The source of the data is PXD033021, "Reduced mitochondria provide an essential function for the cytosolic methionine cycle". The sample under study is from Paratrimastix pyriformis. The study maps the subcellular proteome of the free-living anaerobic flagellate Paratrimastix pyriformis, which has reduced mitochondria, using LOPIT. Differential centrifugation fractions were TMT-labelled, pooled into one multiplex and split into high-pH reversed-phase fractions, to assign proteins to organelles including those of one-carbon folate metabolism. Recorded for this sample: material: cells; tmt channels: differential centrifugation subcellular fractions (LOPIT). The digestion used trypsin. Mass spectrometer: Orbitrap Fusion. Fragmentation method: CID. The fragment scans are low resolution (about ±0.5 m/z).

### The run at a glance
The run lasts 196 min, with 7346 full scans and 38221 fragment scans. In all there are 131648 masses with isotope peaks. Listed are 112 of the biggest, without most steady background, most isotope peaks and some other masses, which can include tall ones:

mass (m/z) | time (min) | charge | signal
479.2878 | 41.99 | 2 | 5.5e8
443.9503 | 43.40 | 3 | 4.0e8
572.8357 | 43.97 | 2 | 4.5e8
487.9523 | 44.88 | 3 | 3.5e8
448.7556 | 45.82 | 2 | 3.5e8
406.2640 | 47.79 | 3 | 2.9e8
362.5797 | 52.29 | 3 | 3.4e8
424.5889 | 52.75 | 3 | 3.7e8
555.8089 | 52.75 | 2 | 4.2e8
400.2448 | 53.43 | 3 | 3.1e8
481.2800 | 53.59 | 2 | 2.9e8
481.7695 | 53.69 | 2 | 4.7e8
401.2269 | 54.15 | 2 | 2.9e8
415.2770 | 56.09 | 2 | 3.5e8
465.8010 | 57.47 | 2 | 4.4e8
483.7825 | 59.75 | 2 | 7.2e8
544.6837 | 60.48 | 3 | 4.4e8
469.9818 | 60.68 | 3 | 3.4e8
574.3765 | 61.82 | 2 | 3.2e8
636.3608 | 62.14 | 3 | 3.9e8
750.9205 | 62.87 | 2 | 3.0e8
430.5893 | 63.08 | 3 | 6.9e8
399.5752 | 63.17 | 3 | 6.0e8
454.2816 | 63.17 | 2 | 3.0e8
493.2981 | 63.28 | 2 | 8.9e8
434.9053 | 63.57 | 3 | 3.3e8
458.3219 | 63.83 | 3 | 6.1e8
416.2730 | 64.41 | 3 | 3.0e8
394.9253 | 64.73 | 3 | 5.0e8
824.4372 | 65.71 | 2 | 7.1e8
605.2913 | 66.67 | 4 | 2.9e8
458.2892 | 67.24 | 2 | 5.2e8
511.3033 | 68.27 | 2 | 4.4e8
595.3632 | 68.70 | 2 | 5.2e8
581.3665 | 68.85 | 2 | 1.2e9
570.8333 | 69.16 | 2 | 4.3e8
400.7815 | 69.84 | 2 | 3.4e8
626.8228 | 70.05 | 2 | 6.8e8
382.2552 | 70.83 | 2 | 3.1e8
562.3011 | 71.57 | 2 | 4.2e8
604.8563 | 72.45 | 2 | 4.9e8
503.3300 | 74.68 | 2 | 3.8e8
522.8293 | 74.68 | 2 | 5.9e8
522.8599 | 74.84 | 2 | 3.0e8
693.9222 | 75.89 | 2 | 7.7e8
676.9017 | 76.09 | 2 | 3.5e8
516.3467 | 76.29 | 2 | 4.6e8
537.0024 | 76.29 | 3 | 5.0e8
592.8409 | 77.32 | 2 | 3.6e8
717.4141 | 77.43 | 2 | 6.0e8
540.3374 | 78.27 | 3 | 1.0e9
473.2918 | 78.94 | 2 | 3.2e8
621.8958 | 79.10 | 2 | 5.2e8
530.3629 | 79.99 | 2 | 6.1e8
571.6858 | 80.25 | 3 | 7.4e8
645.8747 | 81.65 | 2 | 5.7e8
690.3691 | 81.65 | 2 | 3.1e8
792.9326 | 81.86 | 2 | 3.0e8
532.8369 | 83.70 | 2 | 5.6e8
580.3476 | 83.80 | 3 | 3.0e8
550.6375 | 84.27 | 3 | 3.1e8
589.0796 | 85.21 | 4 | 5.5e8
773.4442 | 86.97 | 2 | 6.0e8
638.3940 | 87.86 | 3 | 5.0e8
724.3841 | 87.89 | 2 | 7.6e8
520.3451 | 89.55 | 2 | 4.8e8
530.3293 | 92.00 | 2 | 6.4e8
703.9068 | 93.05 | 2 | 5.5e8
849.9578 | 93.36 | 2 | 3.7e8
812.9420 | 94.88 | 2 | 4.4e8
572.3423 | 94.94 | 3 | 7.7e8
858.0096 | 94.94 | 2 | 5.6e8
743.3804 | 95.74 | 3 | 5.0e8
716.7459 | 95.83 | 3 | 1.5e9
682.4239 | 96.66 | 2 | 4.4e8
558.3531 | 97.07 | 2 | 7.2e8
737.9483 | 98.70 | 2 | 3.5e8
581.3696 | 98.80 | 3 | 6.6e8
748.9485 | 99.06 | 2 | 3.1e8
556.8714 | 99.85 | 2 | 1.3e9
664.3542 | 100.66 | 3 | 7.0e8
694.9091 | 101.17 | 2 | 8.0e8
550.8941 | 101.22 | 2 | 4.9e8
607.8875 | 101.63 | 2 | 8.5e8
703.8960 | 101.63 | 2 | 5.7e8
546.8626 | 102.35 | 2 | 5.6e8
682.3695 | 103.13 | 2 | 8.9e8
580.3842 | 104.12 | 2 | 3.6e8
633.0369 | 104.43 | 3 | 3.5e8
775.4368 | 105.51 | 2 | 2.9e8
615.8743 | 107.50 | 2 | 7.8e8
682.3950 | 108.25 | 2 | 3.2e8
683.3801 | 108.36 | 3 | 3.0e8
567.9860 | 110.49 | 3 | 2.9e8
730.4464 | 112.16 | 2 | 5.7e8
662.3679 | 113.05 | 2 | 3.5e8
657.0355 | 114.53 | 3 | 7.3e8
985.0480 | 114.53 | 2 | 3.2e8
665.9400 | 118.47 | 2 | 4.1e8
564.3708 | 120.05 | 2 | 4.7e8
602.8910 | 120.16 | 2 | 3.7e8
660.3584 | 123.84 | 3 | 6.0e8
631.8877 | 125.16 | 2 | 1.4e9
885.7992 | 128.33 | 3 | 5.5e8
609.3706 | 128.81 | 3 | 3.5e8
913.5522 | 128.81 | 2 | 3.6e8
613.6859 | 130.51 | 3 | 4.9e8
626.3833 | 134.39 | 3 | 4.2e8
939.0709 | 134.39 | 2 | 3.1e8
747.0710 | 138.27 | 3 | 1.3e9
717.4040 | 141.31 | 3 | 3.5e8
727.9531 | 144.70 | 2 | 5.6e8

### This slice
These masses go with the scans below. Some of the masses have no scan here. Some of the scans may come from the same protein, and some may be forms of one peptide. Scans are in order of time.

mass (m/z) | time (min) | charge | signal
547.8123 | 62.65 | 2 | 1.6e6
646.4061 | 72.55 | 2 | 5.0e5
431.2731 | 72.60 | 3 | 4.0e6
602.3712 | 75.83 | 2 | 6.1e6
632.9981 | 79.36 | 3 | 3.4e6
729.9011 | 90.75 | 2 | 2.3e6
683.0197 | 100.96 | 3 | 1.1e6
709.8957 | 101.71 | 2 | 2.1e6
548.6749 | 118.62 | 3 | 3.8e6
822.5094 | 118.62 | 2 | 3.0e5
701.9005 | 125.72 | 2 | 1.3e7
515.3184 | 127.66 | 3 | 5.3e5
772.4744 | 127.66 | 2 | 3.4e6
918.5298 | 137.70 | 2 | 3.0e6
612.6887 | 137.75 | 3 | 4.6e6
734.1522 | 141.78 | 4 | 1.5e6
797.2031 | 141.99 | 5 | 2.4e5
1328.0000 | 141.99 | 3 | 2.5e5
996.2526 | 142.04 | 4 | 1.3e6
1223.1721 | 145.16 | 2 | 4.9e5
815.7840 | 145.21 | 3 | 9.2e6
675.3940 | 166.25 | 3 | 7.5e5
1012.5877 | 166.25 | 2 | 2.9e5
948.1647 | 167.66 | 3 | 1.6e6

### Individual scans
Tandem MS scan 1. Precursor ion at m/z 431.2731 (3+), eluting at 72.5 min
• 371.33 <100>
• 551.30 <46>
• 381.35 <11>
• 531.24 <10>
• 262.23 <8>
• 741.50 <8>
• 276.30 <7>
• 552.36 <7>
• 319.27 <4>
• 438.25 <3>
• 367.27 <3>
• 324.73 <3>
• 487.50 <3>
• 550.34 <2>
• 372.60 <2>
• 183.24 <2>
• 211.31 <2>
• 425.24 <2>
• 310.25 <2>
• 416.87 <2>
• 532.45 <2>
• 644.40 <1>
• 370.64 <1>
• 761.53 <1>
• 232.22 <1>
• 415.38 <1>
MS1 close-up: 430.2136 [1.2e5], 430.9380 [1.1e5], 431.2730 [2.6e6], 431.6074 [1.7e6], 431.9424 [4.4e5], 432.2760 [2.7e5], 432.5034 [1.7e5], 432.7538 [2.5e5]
Assignment: [+229.1629]-HAIPIVLSGR (near certain, 99%)
Protein: RNA helicase (PAPYR_5201, A0ABQ8UI66)
Ions assigned: y(2) +GR 232.22; y(3) +S 319.27; y(6) +IVL 644.40; y(7) +P 741.50; y(7)^2 371.33; b(1) +[+229.1629]-H 367.27; b(2) +A 438.25; b(3) +I 551.30; b(3)^2 276.30; b(4)^2 +P 324.73; b(5) +I 761.53; b(5)^2 381.35; b(7)^2 +VL 487.50; b(9)-H2O^2 550.34; y(5) or b(8)^2 531.24; b(3) iso1 552.36

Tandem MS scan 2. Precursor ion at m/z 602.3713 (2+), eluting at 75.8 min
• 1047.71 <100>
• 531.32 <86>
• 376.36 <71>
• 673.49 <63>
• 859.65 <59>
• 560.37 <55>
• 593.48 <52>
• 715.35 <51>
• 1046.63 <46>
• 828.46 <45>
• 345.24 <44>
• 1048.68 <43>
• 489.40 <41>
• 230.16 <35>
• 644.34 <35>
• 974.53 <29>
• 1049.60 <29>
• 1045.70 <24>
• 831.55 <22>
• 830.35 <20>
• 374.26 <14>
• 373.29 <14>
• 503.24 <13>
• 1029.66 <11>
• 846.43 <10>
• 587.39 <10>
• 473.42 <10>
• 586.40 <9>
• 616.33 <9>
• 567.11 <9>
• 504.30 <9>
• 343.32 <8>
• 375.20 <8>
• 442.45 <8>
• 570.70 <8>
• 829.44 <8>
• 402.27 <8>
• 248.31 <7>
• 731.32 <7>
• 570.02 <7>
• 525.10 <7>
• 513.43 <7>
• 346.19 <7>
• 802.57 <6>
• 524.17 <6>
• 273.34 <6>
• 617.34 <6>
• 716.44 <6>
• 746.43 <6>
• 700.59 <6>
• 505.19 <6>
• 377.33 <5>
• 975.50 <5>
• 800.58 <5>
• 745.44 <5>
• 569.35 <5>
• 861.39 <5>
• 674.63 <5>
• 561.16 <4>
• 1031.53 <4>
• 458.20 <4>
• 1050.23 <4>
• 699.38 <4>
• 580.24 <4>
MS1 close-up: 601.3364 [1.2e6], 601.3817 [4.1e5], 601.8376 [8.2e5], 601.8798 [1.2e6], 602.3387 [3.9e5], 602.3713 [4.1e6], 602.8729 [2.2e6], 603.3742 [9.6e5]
Assignment: [+229.1629]-DGEIAIK[+229.1629] (near certain, 99%)
Protein: Mitochondrial import receptor subunit TOM34 (PAPYR_3291, A0ABQ8UN85)
Ions assigned: y(1) +K[+229.1629] 376.36; y(2) +I 489.40; y(3) +A 560.37; y(4) +I 673.49; y(5) +E 802.57; y(6) +G 859.65; b(1) +[+229.1629]-D 345.24; b(2) +G 402.27; b(3) +E 531.32; b(4) +I 644.34; b(5) +A 715.35; b(6) +I 828.46; a(2) 374.26; a(3) 503.24; a(4) 616.33; a(6) 800.58; parent-H2O^2 593.48; y(1) iso1 377.33; y(4) iso1 674.63; b(5) iso1 716.44; b(6) iso1 829.44

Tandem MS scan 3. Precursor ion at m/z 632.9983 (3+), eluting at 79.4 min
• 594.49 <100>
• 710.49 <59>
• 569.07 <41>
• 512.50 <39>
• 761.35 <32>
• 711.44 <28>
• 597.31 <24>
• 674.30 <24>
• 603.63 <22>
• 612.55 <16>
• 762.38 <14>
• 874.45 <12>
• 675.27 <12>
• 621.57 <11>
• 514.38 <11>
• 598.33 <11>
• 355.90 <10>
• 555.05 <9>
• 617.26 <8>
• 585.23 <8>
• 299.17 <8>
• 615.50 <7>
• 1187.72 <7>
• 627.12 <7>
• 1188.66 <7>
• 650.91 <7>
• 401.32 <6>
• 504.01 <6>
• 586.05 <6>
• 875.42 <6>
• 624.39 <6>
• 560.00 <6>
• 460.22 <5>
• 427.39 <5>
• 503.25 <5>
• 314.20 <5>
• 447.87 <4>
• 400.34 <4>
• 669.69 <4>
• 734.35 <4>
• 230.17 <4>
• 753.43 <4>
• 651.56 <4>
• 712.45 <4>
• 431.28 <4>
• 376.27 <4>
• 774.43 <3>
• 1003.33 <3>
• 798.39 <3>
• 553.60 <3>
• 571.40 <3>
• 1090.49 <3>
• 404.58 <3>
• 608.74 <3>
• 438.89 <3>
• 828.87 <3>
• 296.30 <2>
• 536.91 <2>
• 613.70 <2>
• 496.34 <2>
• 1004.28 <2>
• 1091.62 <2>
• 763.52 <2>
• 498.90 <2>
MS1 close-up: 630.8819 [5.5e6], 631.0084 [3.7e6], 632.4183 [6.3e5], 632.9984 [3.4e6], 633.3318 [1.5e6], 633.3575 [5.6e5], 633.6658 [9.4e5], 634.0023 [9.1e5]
Assignment: [+229.1629]-VMHLPSELSGGEQQR (near certain, 99%)
Protein: ABC transporter H family member 2 (PAPYR_9321, A0ABQ8UCT6)
Ions assigned: y(3) +QQR 431.28; y(5) +GE 617.26; y(6) +G 674.30; y(7) +S 761.35; y(8) +L 874.45; y(10) +SE 1090.49; y(11)^2 +P 594.49; y(12)^2 +L 650.91; b(2) +[+229.1629]-VM 460.22; b(3) +H 597.31; b(3)^2 299.17; b(4) +L 710.49; b(4)^2 355.90; b(6)^2 +PS 447.87; b(7)^2 +E 512.50; b(8)^2 +L 569.07; b(9)^2 +S 612.55; b(3) iso1 598.33; y(6) iso1 675.27; b(4) iso1 711.44; y(7) iso1 762.38; y(8) iso1 875.42; y(10) iso1 1091.62

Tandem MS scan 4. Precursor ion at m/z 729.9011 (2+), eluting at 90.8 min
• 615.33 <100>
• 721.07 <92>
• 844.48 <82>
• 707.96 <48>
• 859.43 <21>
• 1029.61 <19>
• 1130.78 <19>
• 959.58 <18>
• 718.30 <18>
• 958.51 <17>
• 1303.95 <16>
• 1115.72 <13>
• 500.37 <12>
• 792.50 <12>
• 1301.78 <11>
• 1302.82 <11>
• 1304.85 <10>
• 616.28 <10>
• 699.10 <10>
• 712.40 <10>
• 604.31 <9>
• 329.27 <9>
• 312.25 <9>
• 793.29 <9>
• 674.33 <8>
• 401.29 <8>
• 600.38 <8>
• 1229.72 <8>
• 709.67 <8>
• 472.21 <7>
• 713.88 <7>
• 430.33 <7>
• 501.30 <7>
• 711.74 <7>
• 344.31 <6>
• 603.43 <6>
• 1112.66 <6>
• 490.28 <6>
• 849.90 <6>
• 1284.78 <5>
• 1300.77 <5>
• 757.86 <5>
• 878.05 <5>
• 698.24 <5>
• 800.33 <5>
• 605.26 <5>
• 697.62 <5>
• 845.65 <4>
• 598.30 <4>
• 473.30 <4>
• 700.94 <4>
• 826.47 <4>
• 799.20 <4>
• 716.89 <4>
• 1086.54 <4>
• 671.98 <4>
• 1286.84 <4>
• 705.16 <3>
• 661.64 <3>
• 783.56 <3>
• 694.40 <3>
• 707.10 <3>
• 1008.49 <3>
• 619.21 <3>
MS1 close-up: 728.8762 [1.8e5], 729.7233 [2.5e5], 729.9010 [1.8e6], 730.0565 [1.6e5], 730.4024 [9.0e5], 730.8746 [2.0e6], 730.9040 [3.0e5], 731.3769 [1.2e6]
Assignment: [+229.1629]-NGVDLMVATPGR (near certain, 99%)
Protein: RNA helicase (PAPYR_5201, A0ABQ8UI66)
Ions assigned: y(3) +PGR 329.27; y(4) +T 430.33; y(5) +A 501.30; y(6) +V 600.38; y(8) +LM 844.48; y(9) +D 959.58; y(11) +GV 1115.72; b(1) +[+229.1629]-N 344.31; b(2) +G 401.29; b(3) +V 500.37; b(4) +D 615.33; b(6) +LM 859.43; b(7) +V 958.51; b(8) +A 1029.61; b(9) +T 1130.78; b(11) +PG 1284.78; y(3)-NH3 312.25; y(8)-H2O 826.47; b(4)-NH3 598.30; b(9)-H2O 1112.66; parent-H2O^2 721.07; b(4) iso1 616.28; y(8) iso1 845.65

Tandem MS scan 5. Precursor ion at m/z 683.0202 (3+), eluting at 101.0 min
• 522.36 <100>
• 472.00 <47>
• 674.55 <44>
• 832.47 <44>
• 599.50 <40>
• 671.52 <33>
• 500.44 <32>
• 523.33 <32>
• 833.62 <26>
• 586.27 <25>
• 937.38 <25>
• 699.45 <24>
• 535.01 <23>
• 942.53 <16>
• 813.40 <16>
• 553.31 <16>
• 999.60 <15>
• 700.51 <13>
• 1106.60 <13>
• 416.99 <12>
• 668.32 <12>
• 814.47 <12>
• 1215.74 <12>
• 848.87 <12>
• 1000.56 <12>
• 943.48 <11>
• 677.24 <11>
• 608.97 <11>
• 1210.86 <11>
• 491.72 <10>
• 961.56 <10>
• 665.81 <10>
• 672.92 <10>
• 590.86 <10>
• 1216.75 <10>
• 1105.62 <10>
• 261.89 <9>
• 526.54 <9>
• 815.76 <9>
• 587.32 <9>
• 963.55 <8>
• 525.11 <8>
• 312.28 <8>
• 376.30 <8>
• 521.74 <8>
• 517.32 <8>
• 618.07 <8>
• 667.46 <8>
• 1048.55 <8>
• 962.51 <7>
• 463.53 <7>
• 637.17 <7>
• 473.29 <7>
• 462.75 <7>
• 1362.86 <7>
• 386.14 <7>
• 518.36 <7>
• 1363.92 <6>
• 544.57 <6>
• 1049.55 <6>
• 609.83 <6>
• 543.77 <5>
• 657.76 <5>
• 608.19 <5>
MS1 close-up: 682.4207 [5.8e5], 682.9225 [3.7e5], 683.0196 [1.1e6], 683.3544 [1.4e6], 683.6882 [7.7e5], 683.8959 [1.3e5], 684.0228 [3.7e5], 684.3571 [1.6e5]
Assignment: [+229.1629]-EINLNEGSEFYPIHR (near certain, 99%)
Protein: ABC transporter H family member 2 (PAPYR_9321, A0ABQ8UCT6)
Ions assigned: y(2) +HR 312.28; y(4) +PI 522.36; y(4)^2 261.89; y(6) +FY 832.47; y(6)^2 416.99; y(7) +E 961.56; y(8) +S 1048.55; y(8)^2 525.11; y(9) +G 1105.62; y(9)^2 553.31; y(10)^2 +E 618.07; y(11)^2 +N 674.55; b(3) +[+229.1629]-EIN 586.27; b(4) +L 699.45; b(5) +N 813.40; b(6) +E 942.53; b(6)^2 472.00; b(7) +G 999.60; b(7)^2 500.44; b(8)^2 +S 543.77; b(9) +E 1215.74; b(9)^2 608.19; b(10) +F 1362.86; b(14)^2 937.38; y(5)-H2O 667.46; y(5)-NH3 668.32; y(11)-H2O^2 665.81; b(8)-H2O^2 535.01; b(9)-H2O^2 599.50; b(10)-H2O^2 672.92; parent-H2O^3 677.24; y(4) iso1 523.33; b(3) iso1 587.32; b(4) iso1 700.51; y(6) iso1 833.62; b(6) iso1 943.48; y(7) iso1 962.51; b(7) iso1 1000.56; y(8) iso1 1049.55; b(9) iso1 1216.75; b(10) iso1 1363.92

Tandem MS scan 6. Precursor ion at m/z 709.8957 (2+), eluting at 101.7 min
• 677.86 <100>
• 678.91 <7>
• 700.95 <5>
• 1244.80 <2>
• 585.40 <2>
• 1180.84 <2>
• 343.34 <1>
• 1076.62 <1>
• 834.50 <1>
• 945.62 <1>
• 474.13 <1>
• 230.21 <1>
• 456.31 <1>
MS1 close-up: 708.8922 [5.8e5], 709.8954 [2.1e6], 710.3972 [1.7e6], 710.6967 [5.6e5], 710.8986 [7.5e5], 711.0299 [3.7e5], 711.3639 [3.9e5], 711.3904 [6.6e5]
Assignment: [+229.1629]-LLEM[+15.9949]VGLQDR (very likely, 90%)
Protein: ABC transporter H family member 2 (PAPYR_9321, A0ABQ8UCT6)
Ions assigned: y(7) 834.50; y(9) +LE 1076.62; b(1) +[+229.1629]-L 343.34; b(2) +L 456.31; b(3) +E 585.40; b(9) 1244.80; parent-H2O^2 700.95

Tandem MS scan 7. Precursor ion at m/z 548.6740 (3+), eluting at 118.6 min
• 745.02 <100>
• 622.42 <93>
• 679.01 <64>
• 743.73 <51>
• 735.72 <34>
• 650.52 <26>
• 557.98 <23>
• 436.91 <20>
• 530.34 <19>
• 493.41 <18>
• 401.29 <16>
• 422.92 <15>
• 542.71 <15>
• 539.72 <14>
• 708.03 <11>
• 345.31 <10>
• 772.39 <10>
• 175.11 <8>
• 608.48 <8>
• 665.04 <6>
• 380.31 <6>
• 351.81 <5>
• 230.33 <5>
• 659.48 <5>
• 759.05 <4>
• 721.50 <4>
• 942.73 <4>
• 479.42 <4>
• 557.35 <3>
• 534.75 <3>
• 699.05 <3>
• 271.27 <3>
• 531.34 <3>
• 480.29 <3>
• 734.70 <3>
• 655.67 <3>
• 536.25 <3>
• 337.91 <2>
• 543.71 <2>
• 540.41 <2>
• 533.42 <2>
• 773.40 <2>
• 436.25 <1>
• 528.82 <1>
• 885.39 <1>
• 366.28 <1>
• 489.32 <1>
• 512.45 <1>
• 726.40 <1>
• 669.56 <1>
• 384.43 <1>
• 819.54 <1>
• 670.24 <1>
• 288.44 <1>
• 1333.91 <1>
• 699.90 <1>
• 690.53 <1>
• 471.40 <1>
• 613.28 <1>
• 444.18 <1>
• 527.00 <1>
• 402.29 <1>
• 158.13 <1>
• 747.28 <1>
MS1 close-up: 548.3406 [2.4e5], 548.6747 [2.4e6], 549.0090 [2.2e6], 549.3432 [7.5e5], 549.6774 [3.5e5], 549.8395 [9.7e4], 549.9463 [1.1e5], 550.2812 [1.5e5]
Assignment: [+229.1629]-DK[+229.1629]GILEELLR (near certain, 99%)
Protein: RNA helicase (PAPYR_5201, A0ABQ8UI66)
Ions assigned: y(1) +R 175.11; y(3) +LL 401.29; y(4) +E 530.34; y(5) +E 659.48; y(6) +L 772.39; y(8) +GI 942.73; y(9)^2 +K[+229.1629] 650.52; b(1) +[+229.1629]-D 345.31; b(2)^2 +K[+229.1629] 351.81; b(3)^2 +G 380.31; b(4)^2 +I 436.91; b(5)^2 +L 493.41; b(6)^2 +E 557.98; b(7)^2 +E 622.42; b(8)^2 +L 679.01; b(9)^2 +L 735.72; y(2)-NH3 271.27; parent-H2O^3 542.71; y(3) iso1 402.29; y(4) iso1 531.34; y(6) iso1 773.40

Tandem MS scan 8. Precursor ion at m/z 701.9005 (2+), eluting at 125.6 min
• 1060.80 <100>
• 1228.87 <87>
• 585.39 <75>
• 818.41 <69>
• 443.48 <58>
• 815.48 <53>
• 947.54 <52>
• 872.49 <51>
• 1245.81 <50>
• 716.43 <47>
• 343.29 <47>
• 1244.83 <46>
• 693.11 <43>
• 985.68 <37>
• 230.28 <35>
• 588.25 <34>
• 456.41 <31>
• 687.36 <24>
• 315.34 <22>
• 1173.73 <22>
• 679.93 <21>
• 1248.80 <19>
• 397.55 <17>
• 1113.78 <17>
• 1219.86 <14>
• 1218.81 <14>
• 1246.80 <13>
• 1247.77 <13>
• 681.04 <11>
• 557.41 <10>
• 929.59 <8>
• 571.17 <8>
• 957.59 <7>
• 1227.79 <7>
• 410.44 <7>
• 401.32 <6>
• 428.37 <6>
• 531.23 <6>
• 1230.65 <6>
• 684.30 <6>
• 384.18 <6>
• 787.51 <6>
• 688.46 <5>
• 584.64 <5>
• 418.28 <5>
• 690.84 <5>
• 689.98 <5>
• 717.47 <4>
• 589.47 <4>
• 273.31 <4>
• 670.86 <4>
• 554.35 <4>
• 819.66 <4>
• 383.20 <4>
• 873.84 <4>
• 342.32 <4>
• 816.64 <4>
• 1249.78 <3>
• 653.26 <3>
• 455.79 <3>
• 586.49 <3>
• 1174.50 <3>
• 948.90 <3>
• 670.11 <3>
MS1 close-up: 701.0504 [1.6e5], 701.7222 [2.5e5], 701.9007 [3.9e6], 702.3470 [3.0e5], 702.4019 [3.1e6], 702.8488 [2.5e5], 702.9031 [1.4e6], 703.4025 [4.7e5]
Against scan 6, the neutral mass is about 15.99 Da lighter. Recurring here: that scan's b(1), b(2) and b(3). Shifted by that mass: scan 6's y(7) to 818.41.
Assignment: [+229.1629]-LLEMVGLQDR (near certain, 99%)
Protein: ABC transporter H family member 2 (PAPYR_9321, A0ABQ8UCT6)
Ions assigned: y(3) +QDR 418.28; y(4) +L 531.23; y(5) +G 588.25; y(6) +V 687.36; y(7) +M 818.41; y(8) +E 947.54; b(1) +[+229.1629]-L 343.29; b(2) +L 456.41; b(3) +E 585.39; b(4) +M 716.43; b(5) +V 815.48; b(6) +G 872.49; b(7) +L 985.68; b(8) +Q 1113.78; a(1) 315.34; a(2) 428.37; a(3) 557.41; a(5) 787.51; a(7) 957.59; parent-H2O^2 693.11; b(3) iso1 586.49; b(4) iso1 717.47; b(5) iso1 816.64

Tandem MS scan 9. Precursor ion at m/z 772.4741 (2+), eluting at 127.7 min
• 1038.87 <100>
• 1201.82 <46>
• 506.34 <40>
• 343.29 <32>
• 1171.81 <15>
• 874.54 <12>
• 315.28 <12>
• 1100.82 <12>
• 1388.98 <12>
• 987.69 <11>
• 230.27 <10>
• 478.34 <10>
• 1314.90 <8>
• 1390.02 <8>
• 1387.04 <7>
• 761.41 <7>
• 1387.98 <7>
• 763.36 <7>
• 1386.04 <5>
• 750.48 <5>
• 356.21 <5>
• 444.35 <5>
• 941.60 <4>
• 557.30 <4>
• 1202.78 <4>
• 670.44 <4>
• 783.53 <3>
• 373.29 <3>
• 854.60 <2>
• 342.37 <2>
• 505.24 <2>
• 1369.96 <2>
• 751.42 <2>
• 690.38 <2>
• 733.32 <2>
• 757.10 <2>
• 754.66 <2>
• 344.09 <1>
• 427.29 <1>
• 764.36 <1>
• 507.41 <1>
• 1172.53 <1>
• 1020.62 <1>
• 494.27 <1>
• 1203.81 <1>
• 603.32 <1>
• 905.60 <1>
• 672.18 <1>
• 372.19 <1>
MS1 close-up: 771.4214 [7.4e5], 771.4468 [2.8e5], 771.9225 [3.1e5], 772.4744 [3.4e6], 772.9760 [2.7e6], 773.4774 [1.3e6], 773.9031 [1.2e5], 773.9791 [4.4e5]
Assignment: [+229.1629]-LYPSALILAPTR (near certain, 99%)
Protein: RNA helicase (PAPYR_5201, A0ABQ8UI66)
Ions assigned: y(3) +PTR 373.29; y(4) +A 444.35; y(5) +L 557.30; y(6) +I 670.44; y(7) +L 783.53; y(8) +A 854.60; y(9) +S 941.60; y(10) +P 1038.87; y(11) +Y 1201.82; b(1) +[+229.1629]-L 343.29; b(2) +Y 506.34; b(4) +PS 690.38; b(5) +A 761.41; b(6) +L 874.54; b(7) +I 987.69; b(8) +L 1100.82; b(9) +A 1171.81; b(11) +PT 1369.96; y(3)-NH3 356.21; y(4)-NH3 427.29; a(1) 315.28; a(2) 478.34; b(2) iso1 507.41; y(11) iso1 1202.78

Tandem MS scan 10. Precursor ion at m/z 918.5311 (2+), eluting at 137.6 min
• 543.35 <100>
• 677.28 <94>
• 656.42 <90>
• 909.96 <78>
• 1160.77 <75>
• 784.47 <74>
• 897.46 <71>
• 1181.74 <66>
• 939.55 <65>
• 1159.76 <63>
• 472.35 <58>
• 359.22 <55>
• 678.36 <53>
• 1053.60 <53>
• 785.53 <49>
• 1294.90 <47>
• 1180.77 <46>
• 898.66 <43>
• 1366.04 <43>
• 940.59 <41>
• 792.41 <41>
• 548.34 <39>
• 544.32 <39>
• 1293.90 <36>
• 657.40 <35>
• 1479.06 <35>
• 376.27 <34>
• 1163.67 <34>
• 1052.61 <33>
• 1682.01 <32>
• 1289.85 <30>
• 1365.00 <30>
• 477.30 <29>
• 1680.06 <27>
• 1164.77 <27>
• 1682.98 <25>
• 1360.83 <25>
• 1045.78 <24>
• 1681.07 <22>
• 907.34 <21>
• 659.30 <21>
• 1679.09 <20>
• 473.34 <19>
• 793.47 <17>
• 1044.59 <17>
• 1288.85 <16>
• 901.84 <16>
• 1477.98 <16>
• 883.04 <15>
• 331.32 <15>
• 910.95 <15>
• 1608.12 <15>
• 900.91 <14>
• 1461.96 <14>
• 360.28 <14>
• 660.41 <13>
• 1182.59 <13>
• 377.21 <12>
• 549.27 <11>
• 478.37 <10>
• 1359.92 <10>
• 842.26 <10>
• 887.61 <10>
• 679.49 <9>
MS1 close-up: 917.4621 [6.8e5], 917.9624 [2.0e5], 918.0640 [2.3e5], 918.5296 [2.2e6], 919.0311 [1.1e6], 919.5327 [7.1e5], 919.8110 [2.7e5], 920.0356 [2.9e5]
Assignment: [+229.1629]-ELAIQIFDEATK[+229.1629] (near certain, 99%)
Protein: RNA helicase (PAPYR_5201, A0ABQ8UI66)
Ions assigned: y(1) +K[+229.1629] 376.27; y(2) +T 477.30; y(3) +A 548.34; y(4) +E 677.28; y(5) +D 792.41; y(6) +F 939.55; y(7) +I 1052.61; y(8) +Q 1180.77; y(9) +I 1293.90; y(11) +LA 1477.98; b(1) +[+229.1629]-E 359.22; b(2) +L 472.35; b(3) +A 543.35; b(4) +I 656.42; b(5) +Q 784.47; b(6) +I 897.46; b(7) +F 1044.59; b(8) +D 1159.76; b(9) +E 1288.85; y(4)-H2O 659.30; a(1) 331.32; b(1) iso1 360.28; y(1) iso1 377.21; b(2) iso1 473.34; y(2) iso1 478.37; b(3) iso1 544.32; y(3) iso1 549.27; b(4) iso1 657.40; y(4) iso1 678.36; y(5) iso1 793.47; y(6) iso1 940.59

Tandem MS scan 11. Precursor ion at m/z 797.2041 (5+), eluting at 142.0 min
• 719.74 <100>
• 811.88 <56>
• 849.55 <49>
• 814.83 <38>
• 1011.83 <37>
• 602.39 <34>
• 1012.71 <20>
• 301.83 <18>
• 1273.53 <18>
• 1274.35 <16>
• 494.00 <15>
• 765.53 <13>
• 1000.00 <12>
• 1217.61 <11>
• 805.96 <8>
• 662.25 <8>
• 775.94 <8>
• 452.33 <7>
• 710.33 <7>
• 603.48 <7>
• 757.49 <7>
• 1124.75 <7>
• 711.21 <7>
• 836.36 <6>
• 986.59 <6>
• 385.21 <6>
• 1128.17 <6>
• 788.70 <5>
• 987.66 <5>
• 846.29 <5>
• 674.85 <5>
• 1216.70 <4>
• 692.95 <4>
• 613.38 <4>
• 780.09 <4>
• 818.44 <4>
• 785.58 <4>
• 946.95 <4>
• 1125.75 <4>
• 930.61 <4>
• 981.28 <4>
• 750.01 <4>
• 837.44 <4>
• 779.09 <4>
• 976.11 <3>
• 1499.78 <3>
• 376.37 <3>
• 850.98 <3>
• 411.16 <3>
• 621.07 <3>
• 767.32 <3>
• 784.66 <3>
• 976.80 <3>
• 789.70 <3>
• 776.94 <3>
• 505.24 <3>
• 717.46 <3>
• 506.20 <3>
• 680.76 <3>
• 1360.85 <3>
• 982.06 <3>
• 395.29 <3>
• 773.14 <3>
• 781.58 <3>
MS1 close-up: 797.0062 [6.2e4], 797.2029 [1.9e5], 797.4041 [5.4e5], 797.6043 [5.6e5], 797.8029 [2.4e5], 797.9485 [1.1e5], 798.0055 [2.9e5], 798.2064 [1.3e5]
Assignment: [+229.1629]-GMEDPHIDFIENPPAEPEIALPDPAAPATDPEK[+229.1629] (near certain, 99%)
Protein: Mitochondrial import receptor subunit TOM34 (PAPYR_3291, A0ABQ8UN85)
Ions assigned: y(1) +K[+229.1629] 376.37; y(3) +PE 602.39; y(3)^2 301.83; y(4) +D 717.46; y(5) +T 818.44; y(7) +PA 986.59; y(7)^2 494.00; y(10)^2 +PAA 613.38; y(12)^2 +PD 719.74; y(14)^2 +AL 811.88; y(17)^2 +PEI 981.28; b(4) 662.25; b(10)^2 692.95; b(11)^2 +E 757.49; b(12)^2 +N 814.83; b(15)^2 +PPA 946.95; b(16)^2 +E 1011.83; b(20)^2 1216.70; b(21)^2 +L 1273.53; y(3) iso1 603.48

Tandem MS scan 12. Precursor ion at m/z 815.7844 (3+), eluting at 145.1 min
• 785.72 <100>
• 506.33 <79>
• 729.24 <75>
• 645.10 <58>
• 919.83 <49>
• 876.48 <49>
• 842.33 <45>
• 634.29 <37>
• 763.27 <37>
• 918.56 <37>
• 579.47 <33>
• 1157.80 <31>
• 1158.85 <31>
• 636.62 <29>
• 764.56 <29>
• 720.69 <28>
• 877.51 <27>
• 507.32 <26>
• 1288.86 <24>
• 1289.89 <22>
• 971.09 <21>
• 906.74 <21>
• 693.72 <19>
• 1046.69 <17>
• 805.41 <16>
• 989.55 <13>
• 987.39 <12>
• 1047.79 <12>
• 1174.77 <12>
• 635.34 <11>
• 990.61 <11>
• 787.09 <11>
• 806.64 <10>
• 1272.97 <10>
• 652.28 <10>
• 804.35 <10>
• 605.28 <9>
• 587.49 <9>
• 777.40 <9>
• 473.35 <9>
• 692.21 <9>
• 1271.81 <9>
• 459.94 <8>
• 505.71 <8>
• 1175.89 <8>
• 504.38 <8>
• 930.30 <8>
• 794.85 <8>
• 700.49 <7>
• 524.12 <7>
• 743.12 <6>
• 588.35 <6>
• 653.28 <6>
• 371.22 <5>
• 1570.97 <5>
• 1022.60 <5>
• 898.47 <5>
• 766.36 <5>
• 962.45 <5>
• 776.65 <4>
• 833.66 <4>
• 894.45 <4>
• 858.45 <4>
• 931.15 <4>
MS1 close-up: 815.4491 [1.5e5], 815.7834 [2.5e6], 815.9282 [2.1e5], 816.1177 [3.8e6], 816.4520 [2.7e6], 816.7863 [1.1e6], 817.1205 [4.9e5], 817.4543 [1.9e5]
Assignment: [+229.1629]-EFVSLIQQNPAILEQPSFR (near certain, 99%)
Protein: Mitochondrial import receptor subunit TOM34 (PAPYR_3291, A0ABQ8UN85)
Ions assigned: y(5) 634.29; y(6) +E 763.27; y(7) +L 876.48; y(8) +I 989.55; y(10) +PA 1157.80; y(10)^2 579.47; y(11) +N 1271.81; y(11)^2 636.62; y(12)^2 +Q 700.49; y(13)^2 +Q 764.56; b(3) +[+229.1629]-EFV 605.28; b(5) +SL 805.41; b(6) +I 918.56; b(6)^2 459.94; b(7) +Q 1046.69; b(8) +Q 1174.77; b(9) +N 1288.86; b(9)^2 645.10; b(10)^2 +P 693.72; b(11)^2 +A 729.24; b(12)^2 +I 785.72; b(13)^2 +L 842.33; b(14)^2 +E 906.74; y(7)-H2O 858.45; b(3)-H2O 587.49; b(12)-H2O^2 776.65; y(4) or b(2) 506.33; b(4) or y(12)-NH3^2 692.21; y(5) iso1 635.34; b(7) iso1 1047.79; b(8) iso1 1175.89; b(9) iso1 1289.89

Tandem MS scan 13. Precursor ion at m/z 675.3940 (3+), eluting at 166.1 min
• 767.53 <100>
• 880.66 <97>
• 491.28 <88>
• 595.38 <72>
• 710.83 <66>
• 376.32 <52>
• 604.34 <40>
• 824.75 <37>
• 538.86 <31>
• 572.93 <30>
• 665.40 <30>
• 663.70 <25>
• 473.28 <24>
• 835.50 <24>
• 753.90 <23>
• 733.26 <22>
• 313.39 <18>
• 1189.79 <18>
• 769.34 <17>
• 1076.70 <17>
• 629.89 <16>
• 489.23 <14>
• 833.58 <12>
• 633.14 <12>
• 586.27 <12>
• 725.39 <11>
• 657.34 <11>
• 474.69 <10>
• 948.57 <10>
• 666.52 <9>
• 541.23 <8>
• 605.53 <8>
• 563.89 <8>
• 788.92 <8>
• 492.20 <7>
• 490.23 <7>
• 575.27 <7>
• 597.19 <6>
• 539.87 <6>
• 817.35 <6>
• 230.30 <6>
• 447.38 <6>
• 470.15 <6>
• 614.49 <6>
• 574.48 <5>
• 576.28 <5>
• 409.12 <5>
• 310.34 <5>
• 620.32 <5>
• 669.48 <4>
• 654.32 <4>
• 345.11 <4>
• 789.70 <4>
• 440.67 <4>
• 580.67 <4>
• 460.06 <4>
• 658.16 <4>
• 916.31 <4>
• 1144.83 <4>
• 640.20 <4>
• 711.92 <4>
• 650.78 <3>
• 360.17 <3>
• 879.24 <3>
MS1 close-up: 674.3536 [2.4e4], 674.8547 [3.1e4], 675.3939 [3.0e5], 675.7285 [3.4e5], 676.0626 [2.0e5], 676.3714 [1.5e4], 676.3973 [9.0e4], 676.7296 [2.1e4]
Assignment: [+229.1629]-TAAFLFPVIC[+57.0215]ALDK[+229.1629] (near certain, 99%)
Protein: RNA helicase (PAPYR_5201, A0ABQ8UI66)
Ions assigned: y(1) +K[+229.1629] 376.32; y(2) +D 491.28; y(3) +L 604.34; y(5) +C[+57.0215]A 835.50; y(6) +I 948.57; y(8) +PV 1144.83; y(8)^2 572.93; b(3) +[+229.1629]-TAA 473.28; b(4) +F 620.32; b(5) +L 733.26; b(6) +F 880.66; b(7)^2 +P 489.23; b(8) +V 1076.70; b(8)^2 538.86; b(9) +I 1189.79; b(9)^2 595.38; b(11)^2 +C[+57.0215]A 710.83; b(12)^2 +L 767.53; b(13)^2 +D 824.75; y(4)-H2O 657.34; y(3)-H2O or b(9)-H2O^2 586.27; y(2) iso1 492.20; y(3) iso1 605.53; y(4)-H2O iso1 658.16

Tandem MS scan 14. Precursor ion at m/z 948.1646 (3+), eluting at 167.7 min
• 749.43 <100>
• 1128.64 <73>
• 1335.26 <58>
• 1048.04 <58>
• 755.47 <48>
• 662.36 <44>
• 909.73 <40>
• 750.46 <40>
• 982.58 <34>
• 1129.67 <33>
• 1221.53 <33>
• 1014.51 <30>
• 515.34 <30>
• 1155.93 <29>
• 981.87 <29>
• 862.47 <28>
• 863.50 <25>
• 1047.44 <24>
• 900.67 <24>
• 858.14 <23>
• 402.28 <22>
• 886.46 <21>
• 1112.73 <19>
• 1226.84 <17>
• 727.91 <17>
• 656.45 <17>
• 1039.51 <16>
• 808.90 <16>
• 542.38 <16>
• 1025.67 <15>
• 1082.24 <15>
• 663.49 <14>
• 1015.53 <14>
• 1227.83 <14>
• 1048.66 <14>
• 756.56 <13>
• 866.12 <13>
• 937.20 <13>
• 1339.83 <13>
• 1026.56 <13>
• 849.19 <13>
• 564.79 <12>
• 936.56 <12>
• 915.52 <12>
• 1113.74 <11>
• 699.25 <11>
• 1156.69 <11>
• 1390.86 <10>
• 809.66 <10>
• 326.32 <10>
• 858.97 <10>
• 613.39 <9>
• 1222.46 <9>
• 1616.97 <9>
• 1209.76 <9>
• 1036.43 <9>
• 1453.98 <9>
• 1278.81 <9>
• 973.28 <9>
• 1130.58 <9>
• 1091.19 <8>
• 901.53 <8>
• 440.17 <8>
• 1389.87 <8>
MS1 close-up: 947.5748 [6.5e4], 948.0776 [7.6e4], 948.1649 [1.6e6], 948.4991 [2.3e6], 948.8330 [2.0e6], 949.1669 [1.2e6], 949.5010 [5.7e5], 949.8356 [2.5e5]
Assignment: [+229.1629]-QAINVMQNPLDYNSYISFLNIR (near certain, 99%)
Protein: ABC transporter H family member 2 (PAPYR_9321, A0ABQ8UCT6)
Ions assigned: y(3) +NIR 402.28; y(4) +L 515.34; y(5) +F 662.36; y(6) +S 749.43; y(7) +I 862.47; y(8) +Y 1025.67; y(9) +S 1112.73; y(11) +YN 1389.87; y(14)^2 +PLD 858.14; b(3) +[+229.1629]-QAI 542.38; b(4) +N 656.45; b(5) +V 755.47; b(6) +M 886.46; b(7) +Q 1014.51; b(8) +N 1128.64; b(12) 1616.97; b(12)^2 808.90; b(13)^2 +N 866.12; b(14)^2 +S 909.73; b(16)^2 +YI 1047.44; b(17)^2 +S 1091.19; b(19)^2 +FL 1221.53; b(14)-H2O^2 900.67; b(17)-H2O^2 1082.24; y(5) iso1 663.49; y(6) iso1 750.46; b(5) iso1 756.56; b(7) iso1 1015.53; y(8) iso1 1026.56; y(9) iso1 1113.74; b(8) iso1 1129.67

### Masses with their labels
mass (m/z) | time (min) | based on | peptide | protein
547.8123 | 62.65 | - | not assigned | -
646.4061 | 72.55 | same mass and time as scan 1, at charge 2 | [+229.1629]-HAIPIVLSGR | RNA helicase (A0ABQ8UI66)
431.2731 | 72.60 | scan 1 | [+229.1629]-HAIPIVLSGR | RNA helicase (A0ABQ8UI66)
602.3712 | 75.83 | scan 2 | [+229.1629]-DGEIAIK[+229.1629] | Mitochondrial import receptor subunit TOM34 (A0ABQ8UN85)
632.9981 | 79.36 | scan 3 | [+229.1629]-VMHLPSELSGGEQQR | ABC transporter H family member 2 (A0ABQ8UCT6)
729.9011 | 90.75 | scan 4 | [+229.1629]-NGVDLMVATPGR | RNA helicase (A0ABQ8UI66)
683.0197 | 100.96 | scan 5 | [+229.1629]-EINLNEGSEFYPIHR | ABC transporter H family member 2 (A0ABQ8UCT6)
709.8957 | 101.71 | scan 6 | [+229.1629]-LLEM[+15.9949]VGLQDR | ABC transporter H family member 2 (A0ABQ8UCT6)
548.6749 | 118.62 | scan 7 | [+229.1629]-DK[+229.1629]GILEELLR | RNA helicase (A0ABQ8UI66)
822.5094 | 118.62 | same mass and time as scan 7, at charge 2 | [+229.1629]-DK[+229.1629]GILEELLR | RNA helicase (A0ABQ8UI66)
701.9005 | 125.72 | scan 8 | [+229.1629]-LLEMVGLQDR | ABC transporter H family member 2 (A0ABQ8UCT6)
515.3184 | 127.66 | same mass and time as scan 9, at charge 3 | [+229.1629]-LYPSALILAPTR | RNA helicase (A0ABQ8UI66)
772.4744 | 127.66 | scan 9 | [+229.1629]-LYPSALILAPTR | RNA helicase (A0ABQ8UI66)
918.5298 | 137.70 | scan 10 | [+229.1629]-ELAIQIFDEATK[+229.1629] | RNA helicase (A0ABQ8UI66)
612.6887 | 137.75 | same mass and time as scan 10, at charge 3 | [+229.1629]-ELAIQIFDEATK[+229.1629] | RNA helicase (A0ABQ8UI66)
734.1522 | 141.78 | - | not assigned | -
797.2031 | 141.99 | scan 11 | [+229.1629]-GMEDPHIDFIENPPAEPEIALPDPAAPATDPEK[+229.1629] | Mitochondrial import receptor subunit TOM34 (A0ABQ8UN85)
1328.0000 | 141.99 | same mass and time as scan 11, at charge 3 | [+229.1629]-GMEDPHIDFIENPPAEPEIALPDPAAPATDPEK[+229.1629] | Mitochondrial import receptor subunit TOM34 (A0ABQ8UN85)
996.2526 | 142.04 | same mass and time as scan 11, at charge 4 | [+229.1629]-GMEDPHIDFIENPPAEPEIALPDPAAPATDPEK[+229.1629] | Mitochondrial import receptor subunit TOM34 (A0ABQ8UN85)
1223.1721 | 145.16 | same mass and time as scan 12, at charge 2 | [+229.1629]-EFVSLIQQNPAILEQPSFR | Mitochondrial import receptor subunit TOM34 (A0ABQ8UN85)
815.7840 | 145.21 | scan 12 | [+229.1629]-EFVSLIQQNPAILEQPSFR | Mitochondrial import receptor subunit TOM34 (A0ABQ8UN85)
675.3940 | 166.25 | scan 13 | [+229.1629]-TAAFLFPVIC[+57.0215]ALDK[+229.1629] | RNA helicase (A0ABQ8UI66)
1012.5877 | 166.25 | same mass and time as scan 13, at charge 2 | [+229.1629]-TAAFLFPVIC[+57.0215]ALDK[+229.1629] | RNA helicase (A0ABQ8UI66)
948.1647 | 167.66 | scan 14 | [+229.1629]-QAINVMQNPLDYNSYISFLNIR | ABC transporter H family member 2 (A0ABQ8UCT6)

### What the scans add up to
- Scans 1, 4, 7, 9, 10 and 13: 6 peptides of RNA helicase (PAPYR_5201, A0ABQ8UI66). These scans cover residues 196-205, 218-231, 250-273, 301-312 and 535-544 of its 690 residues.
- Scans 2, 11 and 12: 3 peptides of Mitochondrial import receptor subunit TOM34 (PAPYR_3291, A0ABQ8UN85). These scans cover residues 19-37, 111-143 and 200-206 of its 415 residues.
- Scans 3, 5, 6, 8 and 14: 4 peptides of ABC transporter H family member 2 (PAPYR_9321, A0ABQ8UCT6). These scans cover residues 67-81, 178-202 and 275-296 of its 303 residues.